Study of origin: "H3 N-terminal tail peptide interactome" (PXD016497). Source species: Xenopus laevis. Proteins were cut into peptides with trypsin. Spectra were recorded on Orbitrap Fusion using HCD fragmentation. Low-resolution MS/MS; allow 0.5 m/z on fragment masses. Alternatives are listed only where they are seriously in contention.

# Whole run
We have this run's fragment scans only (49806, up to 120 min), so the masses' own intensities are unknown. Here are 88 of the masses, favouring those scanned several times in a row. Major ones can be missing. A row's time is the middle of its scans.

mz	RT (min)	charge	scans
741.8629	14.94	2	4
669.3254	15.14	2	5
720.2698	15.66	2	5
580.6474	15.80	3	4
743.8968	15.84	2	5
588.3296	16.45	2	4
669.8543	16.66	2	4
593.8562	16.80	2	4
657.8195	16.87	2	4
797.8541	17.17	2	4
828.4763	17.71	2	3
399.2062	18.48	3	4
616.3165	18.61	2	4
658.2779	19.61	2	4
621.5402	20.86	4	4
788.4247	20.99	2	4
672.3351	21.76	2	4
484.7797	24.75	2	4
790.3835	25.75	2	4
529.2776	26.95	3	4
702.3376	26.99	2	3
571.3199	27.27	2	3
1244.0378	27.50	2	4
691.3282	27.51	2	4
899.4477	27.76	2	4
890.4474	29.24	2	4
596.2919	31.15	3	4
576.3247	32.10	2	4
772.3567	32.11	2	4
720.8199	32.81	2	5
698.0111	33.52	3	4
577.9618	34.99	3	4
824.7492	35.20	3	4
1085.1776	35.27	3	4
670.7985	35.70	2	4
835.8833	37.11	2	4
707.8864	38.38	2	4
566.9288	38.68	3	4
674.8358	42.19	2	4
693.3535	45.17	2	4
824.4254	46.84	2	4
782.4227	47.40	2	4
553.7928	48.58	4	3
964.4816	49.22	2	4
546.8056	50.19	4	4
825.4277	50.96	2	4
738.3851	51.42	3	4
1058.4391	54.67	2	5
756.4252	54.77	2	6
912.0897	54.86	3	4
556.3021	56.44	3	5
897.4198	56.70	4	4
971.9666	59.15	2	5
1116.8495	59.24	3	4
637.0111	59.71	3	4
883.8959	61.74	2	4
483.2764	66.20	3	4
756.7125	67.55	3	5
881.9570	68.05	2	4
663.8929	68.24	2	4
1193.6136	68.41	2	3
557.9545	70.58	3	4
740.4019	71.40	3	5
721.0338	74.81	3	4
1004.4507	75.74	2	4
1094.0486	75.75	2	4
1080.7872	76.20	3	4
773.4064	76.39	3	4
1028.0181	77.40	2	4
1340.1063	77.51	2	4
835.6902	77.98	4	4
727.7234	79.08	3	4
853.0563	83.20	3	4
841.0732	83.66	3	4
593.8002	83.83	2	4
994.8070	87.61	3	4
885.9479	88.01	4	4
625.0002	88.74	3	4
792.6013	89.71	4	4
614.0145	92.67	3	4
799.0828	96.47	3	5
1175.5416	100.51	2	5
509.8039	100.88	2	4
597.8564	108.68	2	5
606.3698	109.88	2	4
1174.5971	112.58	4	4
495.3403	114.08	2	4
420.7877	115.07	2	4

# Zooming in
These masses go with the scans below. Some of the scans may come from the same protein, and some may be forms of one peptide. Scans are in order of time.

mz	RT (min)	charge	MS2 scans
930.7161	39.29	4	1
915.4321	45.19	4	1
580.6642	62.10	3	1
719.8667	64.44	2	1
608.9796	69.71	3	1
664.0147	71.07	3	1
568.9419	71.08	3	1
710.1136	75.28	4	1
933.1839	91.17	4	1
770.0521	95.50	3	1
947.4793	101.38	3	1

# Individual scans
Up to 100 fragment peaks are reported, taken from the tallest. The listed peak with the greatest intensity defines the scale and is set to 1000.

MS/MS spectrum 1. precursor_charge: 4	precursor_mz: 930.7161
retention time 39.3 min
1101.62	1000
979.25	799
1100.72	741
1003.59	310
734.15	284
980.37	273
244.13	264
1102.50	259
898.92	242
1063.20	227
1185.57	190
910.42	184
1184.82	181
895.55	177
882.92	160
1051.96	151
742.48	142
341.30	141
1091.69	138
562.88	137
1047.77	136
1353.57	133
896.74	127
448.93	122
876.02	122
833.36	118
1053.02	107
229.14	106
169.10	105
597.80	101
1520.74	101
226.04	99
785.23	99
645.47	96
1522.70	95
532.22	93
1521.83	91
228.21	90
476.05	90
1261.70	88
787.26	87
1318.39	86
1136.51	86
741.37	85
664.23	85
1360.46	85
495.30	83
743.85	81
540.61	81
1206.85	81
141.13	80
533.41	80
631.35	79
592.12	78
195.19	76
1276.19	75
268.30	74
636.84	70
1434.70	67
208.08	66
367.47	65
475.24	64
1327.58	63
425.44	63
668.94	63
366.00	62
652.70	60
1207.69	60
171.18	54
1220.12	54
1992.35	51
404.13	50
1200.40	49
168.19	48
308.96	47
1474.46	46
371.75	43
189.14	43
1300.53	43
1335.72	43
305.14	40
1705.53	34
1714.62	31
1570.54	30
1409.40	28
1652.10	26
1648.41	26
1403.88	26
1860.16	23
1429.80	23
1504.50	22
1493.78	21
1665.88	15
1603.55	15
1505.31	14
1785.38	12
Top hit: TSSKQPPAVVQASAPAPPPPAAVSDSGSSTSDYKPDPK
Estimated probability: 98%
Other possibilities: none
Peaks accounted for: 189.14 is b2 | 226.04 is y2-H2O | 244.13 is y2 | 341.30 is y3-H2O | 404.13 is b4 | 448.93 is b9++ | 475.24 is y8++ | 532.22 is b5 | 597.80 is b12++ | 734.15 is y22+++ | 742.48 is y14++ | 1003.59 is y20++ | 1051.96 is y21++ | 1091.69 is y22-H2O++ | 1100.72 is y22++ | 1136.51 is y23++ | 1184.82 is y24++ | 1403.88 is y29-H2O++ | 1429.80 is b31++ | 1520.74 is b16 | 1521.83 is b16 isotope | 1570.54 is y15

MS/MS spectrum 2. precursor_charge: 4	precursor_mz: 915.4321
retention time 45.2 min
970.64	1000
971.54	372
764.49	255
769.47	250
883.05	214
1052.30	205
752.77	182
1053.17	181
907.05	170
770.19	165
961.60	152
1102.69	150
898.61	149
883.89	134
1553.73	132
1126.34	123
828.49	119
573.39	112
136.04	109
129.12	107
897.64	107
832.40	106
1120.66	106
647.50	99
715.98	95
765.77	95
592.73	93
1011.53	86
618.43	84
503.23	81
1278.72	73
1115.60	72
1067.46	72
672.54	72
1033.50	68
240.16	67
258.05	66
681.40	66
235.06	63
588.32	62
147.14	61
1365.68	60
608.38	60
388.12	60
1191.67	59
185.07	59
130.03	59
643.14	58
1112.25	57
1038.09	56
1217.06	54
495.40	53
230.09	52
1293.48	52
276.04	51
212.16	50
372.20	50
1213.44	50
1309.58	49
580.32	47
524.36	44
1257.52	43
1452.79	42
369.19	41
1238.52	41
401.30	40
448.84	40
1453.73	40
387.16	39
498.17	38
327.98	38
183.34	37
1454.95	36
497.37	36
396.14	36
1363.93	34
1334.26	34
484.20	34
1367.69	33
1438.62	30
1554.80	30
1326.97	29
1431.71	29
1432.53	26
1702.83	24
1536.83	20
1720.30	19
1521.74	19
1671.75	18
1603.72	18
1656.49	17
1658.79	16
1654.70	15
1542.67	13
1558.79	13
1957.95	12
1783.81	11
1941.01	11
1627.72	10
Top hit: EQFQHVELDSNQTYPSTTTSSSASSTNIDDLKK
Estimated probability: 99%
Other possibilities: none
Peaks accounted for: 129.12 is y1-H2O | 136.04 is immonium Y | 147.14 is y1 | 230.09 is a2 | 240.16 is b2-H2O | 258.05 is b2 | 387.16 is b3-H2O | 503.23 is y4 | 618.43 is y5 | 647.50 is y19+++ | 769.47 is b6 | 898.61 is b7 | 961.60 is y19-H2O++ | 970.64 is y19++ | 1011.53 is b8 | 1033.50 is y9 | 1052.30 is y20++ | 1102.69 is y21++ or y10-H2O | 1120.66 is y10 | 1126.34 is b9 | 1191.67 is y11 | 1213.44 is b10 | 1278.72 is y12 | 1309.58 is b11-H2O | 1365.68 is y13 | 1438.62 is b12-NH3 | 1452.79 is y14 | 1453.73 is y14 isotope | 1536.83 is y15-NH3 | 1553.73 is y15 | 1554.80 is y15 isotope | 1702.83 is b14-NH3

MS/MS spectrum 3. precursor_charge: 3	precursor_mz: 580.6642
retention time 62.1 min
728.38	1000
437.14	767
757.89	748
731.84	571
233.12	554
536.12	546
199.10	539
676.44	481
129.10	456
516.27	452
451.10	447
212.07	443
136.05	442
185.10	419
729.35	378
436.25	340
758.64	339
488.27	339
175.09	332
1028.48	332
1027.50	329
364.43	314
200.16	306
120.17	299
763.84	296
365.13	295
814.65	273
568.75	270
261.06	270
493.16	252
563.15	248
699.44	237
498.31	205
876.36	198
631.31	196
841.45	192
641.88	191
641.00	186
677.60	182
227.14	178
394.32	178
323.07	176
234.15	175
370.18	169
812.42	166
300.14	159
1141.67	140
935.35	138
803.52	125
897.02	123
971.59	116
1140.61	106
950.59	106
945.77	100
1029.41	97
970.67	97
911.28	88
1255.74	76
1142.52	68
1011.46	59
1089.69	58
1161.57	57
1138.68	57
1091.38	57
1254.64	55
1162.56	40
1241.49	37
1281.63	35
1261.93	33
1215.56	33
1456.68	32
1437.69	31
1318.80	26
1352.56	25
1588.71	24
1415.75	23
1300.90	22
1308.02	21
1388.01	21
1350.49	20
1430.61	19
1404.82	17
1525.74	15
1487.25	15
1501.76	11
Top hit: FIQPNIGELPSALKGR
Estimated probability: 99%
Other possibilities: none
Peaks accounted for: 120.17 is immonium F | 175.09 is y1 | 233.12 is a2 | 261.06 is b2 | 631.31 is y6 | 676.44 is y13++ | 728.38 is y7 | 729.35 is y7 isotope | 841.45 is y8 | 970.67 is y9 | 1027.50 is y10 | 1140.61 is y11 | 1254.64 is y12

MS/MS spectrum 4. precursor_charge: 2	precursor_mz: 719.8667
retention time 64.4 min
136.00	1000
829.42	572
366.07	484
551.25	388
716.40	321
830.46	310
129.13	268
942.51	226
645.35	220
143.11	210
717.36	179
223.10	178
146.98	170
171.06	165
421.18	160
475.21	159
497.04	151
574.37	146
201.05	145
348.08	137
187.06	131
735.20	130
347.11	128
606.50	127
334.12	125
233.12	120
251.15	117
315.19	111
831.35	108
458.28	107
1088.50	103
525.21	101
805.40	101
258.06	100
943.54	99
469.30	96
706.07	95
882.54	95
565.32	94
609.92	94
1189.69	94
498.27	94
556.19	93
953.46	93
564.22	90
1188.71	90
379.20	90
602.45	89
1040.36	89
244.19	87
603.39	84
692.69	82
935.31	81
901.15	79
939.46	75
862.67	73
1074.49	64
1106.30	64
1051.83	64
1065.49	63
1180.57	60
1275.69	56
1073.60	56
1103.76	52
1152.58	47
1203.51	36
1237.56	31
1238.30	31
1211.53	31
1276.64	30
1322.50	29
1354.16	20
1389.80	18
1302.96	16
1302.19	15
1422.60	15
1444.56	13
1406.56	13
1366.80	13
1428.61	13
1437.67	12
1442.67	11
Top hit: YSDMILAAVQAEK
Estimated probability: 99%
Other possibilities: none
Peaks accounted for: 129.13 is y1-H2O | 146.98 is y1 | 223.10 is a2 | 233.12 is b2-H2O | 251.15 is b2 | 258.06 is y2-H2O | 347.11 is y3 | 348.08 is b3-H2O | 366.07 is b3 | 458.28 is y4-NH3 | 475.21 is y4 | 497.04 is b4 | 556.19 is y5-H2O | 574.37 is y5 | 645.35 is y6 | 716.40 is y7 | 717.36 is y7 isotope | 829.42 is y8 | 830.46 is y8 isotope | 942.51 is y9 | 943.54 is y9 isotope | 1073.60 is y10 | 1074.49 is b10-H2O | 1188.71 is y11

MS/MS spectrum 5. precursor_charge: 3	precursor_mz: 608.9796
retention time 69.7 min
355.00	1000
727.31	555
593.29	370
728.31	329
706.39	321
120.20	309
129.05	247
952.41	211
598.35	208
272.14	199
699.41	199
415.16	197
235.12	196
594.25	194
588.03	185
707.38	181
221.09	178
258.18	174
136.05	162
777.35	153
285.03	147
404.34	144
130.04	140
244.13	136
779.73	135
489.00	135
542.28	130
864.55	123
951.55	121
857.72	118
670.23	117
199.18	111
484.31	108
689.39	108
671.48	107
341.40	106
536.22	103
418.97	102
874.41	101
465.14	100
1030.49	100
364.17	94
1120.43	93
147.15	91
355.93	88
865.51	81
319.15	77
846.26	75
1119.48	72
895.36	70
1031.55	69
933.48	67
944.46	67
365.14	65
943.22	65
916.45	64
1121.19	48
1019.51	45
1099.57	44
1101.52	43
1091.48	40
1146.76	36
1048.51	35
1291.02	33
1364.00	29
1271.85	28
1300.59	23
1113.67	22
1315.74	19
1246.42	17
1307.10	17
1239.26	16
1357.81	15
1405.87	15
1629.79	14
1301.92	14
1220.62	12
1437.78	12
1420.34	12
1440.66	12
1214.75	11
Top hit: DRLVNEFSSALGNFQK
Estimated probability: 99%
Other possibilities: none
Peaks accounted for: 120.20 is immonium F | 129.05 is y1-H2O | 147.15 is y1 | 244.13 is a2 | 258.18 is y2-NH3 | 272.14 is b2 | 364.17 is b6++ | 484.31 is b4 | 536.22 is y4 | 593.29 is y5 | 598.35 is b5 | 671.48 is y12++ | 689.39 is y6-NH3 | 699.41 is a6 | 706.39 is y6 | 707.38 is y6 isotope | 727.31 is b6 | 728.31 is b6 isotope | 777.35 is y7 or y14++ | 864.55 is y8 | 865.51 is y8 isotope | 874.41 is b7 | 944.46 is b8-NH3 | 951.55 is y9 | 1030.49 is b9-H2O | 1031.55 is b9-H2O isotope | 1048.51 is b9 | 1101.52 is b10-H2O | 1119.48 is b10 | 1440.66 is y13

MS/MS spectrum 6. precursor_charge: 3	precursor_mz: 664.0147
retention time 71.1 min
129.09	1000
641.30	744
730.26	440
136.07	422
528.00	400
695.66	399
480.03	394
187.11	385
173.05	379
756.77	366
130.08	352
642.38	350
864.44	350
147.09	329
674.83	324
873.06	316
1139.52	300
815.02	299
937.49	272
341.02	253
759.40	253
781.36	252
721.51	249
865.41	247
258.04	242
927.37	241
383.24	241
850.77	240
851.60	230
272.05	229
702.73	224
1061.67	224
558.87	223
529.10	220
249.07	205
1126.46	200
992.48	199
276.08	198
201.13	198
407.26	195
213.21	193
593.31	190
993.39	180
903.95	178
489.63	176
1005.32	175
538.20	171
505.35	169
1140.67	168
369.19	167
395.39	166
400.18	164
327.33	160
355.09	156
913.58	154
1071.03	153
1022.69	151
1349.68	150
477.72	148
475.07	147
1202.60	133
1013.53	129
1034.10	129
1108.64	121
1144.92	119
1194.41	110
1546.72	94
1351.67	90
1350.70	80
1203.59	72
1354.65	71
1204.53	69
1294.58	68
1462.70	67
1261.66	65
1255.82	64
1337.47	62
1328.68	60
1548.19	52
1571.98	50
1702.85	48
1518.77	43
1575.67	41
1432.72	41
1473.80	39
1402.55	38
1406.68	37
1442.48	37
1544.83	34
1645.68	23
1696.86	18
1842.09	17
Top hit: KAQEALPIFMMHIGFEK
Estimated probability: 99%
Other possibilities: none
Peaks accounted for: 129.09 is y1-H2O | 147.09 is y1 | 258.04 is y2-H2O | 276.08 is y2 | 480.03 is y4 | 528.00 is b5 | 593.31 is y5 | 641.30 is b6 | 642.38 is b6 isotope | 730.26 is y6 | 913.58 is b16-H2O++ | 992.48 is y8 | 1139.52 is y9 | 1140.67 is y9 isotope | 1349.68 is y11 | 1350.70 is y11 isotope | 1462.70 is y12 | 1645.68 is y14-NH3 | 1696.86 is b15-H2O

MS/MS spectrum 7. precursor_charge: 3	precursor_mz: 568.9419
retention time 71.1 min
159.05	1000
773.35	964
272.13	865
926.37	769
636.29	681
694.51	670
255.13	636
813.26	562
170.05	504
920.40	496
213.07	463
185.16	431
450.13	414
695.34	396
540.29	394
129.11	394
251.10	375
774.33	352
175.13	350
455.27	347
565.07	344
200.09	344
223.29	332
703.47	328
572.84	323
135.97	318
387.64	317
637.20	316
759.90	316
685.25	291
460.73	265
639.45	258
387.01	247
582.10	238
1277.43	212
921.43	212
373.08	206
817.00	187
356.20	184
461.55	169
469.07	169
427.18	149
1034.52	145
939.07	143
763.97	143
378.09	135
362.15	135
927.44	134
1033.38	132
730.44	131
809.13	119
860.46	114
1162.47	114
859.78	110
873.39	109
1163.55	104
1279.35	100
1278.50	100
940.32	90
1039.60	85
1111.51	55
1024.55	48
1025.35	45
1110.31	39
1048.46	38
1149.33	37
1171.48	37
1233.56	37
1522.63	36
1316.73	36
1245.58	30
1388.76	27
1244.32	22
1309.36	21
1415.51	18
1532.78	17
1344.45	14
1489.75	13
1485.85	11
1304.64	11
Top hit: WLQDELFHADFQR
Estimated probability: 99%
Other possibilities: none
Peaks accounted for: 159.05 is immonium W | 175.13 is y1 | 272.13 is a2 | 378.09 is y6-H2O++ | 387.64 is y6++ | 450.13 is y3 | 460.73 is y7++ | 565.07 is y4 | 582.10 is y9++ | 636.29 is y5 | 637.20 is y5 isotope | 639.45 is y10++ | 703.47 is y11++ | 759.90 is y12++ | 773.35 is y6 | 774.33 is y6 isotope | 920.40 is y7 | 921.43 is y7 isotope | 1033.38 is y8 | 1162.47 is y9 | 1163.55 is y9 isotope | 1277.43 is y10 | 1278.50 is y10 isotope

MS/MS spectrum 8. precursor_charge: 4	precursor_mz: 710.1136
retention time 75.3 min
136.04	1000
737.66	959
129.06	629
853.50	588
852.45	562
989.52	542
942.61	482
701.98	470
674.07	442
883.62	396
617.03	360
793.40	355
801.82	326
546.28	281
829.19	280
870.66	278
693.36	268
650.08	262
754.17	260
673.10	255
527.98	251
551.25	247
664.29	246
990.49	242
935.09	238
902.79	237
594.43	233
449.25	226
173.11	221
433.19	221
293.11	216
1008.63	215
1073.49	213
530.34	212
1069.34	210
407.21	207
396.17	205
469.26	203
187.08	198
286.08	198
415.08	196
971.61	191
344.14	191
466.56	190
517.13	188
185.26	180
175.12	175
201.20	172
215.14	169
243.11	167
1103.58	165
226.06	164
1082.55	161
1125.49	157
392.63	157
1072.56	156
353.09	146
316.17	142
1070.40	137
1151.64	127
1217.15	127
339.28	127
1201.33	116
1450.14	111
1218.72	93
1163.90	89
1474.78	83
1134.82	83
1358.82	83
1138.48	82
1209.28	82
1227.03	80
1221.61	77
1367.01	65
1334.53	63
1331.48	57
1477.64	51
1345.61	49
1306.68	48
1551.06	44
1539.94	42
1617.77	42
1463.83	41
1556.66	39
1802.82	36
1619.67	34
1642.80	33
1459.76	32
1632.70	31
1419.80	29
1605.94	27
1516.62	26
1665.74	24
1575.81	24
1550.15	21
Top hit: LATLEMEGNLYEAGGSVIHPLNIHMK
Estimated probability: 99%
Other possibilities: none
Peaks accounted for: 129.06 is y1-H2O | 136.04 is immonium Y | 286.08 is b3 | 415.08 is y3 | 527.98 is y4 or b5 | 701.98 is y13++ | 737.66 is y14++ or b14-H2O++ | 801.82 is y15++ | 852.45 is y7 | 883.62 is y16++ | 989.52 is y8 | 990.49 is y8 isotope | 1072.56 is b10 | 1201.33 is y10 | 1345.61 is y12 | 1619.67 is b16-NH3

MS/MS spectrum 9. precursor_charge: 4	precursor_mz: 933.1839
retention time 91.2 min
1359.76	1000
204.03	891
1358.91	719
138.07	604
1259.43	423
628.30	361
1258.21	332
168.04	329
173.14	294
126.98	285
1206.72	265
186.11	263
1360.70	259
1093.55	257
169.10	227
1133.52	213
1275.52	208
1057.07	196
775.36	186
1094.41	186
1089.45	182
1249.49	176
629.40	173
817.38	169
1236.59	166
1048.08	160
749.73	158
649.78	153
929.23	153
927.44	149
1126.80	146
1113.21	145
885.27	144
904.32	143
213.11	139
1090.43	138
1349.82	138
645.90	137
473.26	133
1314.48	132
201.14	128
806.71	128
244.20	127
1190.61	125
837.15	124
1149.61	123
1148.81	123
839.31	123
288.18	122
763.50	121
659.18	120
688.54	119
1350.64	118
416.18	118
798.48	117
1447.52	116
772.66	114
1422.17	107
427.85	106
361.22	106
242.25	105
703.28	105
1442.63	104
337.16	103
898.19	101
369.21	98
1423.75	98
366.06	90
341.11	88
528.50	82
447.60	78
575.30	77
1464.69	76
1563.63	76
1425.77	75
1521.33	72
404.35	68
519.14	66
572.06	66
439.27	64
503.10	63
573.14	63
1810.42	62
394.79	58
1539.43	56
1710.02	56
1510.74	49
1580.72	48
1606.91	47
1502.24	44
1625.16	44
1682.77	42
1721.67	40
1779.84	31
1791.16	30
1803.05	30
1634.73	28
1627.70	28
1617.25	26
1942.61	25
Top hit: unknown

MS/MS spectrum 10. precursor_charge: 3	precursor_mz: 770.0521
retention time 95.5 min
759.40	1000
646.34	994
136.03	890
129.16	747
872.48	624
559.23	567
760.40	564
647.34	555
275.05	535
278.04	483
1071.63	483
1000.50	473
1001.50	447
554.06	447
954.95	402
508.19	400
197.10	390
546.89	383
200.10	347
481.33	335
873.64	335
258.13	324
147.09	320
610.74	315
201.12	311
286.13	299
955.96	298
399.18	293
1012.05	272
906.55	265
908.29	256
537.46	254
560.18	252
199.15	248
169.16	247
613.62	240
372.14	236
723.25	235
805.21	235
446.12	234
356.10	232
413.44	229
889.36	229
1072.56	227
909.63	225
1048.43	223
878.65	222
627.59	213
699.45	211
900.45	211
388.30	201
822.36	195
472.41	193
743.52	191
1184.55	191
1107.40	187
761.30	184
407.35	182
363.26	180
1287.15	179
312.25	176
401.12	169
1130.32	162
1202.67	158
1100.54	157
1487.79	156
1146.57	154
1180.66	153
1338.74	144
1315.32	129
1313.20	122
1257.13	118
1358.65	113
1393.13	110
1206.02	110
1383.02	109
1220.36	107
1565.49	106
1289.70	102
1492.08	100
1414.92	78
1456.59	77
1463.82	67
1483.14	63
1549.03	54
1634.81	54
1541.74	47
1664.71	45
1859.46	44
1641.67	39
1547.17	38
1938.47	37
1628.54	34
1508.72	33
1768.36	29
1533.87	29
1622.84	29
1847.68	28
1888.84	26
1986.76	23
Top hit: [Acetyl]-SYNTGQESSQLAQIISGNIQK
Estimated probability: 99%
Other possibilities: none
Peaks accounted for: 129.16 is y1-H2O | 136.03 is immonium Y | 147.09 is y1 | 258.13 is y2-NH3 | 275.05 is y2 | 388.30 is y3 | 508.19 is b4 | 559.23 is y5 | 560.18 is y5 isotope | 646.34 is y6 | 647.34 is y6 isotope | 759.40 is y7 | 760.40 is y7 isotope | 805.21 is b7-NH3 | 822.36 is b7 | 872.48 is y8 | 873.64 is y8 isotope | 1000.50 is y9 | 1071.63 is y10 | 1072.56 is y10 isotope | 1107.40 is b10-NH3 | 1184.55 is y11 | 1634.81 is a15

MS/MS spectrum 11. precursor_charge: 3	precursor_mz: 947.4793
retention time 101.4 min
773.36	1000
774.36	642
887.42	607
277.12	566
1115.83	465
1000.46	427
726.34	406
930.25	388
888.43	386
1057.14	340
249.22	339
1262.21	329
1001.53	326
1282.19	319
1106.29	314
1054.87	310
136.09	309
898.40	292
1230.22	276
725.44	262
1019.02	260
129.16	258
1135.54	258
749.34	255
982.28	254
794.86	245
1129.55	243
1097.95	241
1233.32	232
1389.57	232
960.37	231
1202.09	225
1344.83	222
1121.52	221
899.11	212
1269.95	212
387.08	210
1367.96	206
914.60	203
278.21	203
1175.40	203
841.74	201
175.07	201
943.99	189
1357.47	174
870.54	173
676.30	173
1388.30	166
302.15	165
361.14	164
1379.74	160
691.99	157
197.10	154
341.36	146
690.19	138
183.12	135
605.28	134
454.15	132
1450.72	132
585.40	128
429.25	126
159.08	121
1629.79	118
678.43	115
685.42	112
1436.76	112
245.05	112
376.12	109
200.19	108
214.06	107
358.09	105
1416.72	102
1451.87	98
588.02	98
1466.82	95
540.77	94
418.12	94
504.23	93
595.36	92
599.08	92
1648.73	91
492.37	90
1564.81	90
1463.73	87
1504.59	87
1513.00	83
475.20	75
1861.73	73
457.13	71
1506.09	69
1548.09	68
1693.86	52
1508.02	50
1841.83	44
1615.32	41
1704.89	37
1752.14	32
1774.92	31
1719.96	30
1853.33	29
Top hit: IYVDTSGWGKEVDLFELNPATSLER selected as M+1
Estimated probability: 99%
Other possibilities: none
Peaks accounted for: 136.09 is immonium Y | 159.08 is immonium W | 175.07 is y1 | 249.22 is a2 | 277.12 is b2 | 358.09 is b3-H2O | 376.12 is b3 | 504.23 is y4 | 605.28 is y5 | 676.30 is y6 | 726.34 is b13++ | 773.36 is y7 | 774.36 is y7 isotope | 887.42 is y8 | 888.43 is y8 isotope | 1000.46 is y9 | 1001.53 is y9 isotope | 1129.55 is y10 | 1175.40 is y21++ | 1282.19 is y23++ | 1389.57 is y12 | 1450.72 is b13 | 1451.87 is b13 isotope | 1504.59 is y13 | 1693.86 is b15-NH3

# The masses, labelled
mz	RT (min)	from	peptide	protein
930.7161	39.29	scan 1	TSSKQPPAVVQASAPAPPPPAAVSDSGSSTSDYKPDPK	a variant or close relative of ckap5-a
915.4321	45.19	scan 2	EQFQHVELDSNQTYPSTTTSSSASSTNIDDLKK	ckap5-a
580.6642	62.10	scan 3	FIQPNIGELPSALKGR	a variant or close relative of ckap5-a
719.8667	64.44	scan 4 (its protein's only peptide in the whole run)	YSDMILAAVQAEK	h1-0-b (rests on one peptide)
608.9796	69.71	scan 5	DRLVNEFSSALGNFQK	stx7.L
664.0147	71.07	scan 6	KAQEALPIFMMHIGFEK	ckap5-a
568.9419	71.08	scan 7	WLQDELFHADFQR	ckap5-a
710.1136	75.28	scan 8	LATLEMEGNLYEAGGSVIHPLNIHMK	pcyox1.L
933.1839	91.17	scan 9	unlabelled	-
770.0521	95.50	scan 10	[Acetyl]-SYNTGQESSQLAQIISGNIQK	stx7.L
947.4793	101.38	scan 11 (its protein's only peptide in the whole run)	IYVDTSGWGKEVDLFELNPATSLER selected as M+1	pigt.L (rests on one peptide)

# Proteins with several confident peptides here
- Scans 1, 2, 3, 6 and 7: 5 peptides of Cytoskeleton-associated protein 5-A (ckap5-a, Q9PT63) or of its close relatives.
- Scans 5 and 10: 2 peptides of Syntaxin-7 (stx7.L, Q7ZWP6). These scans cover residues 2-22 and 89-104 of its 259 residues.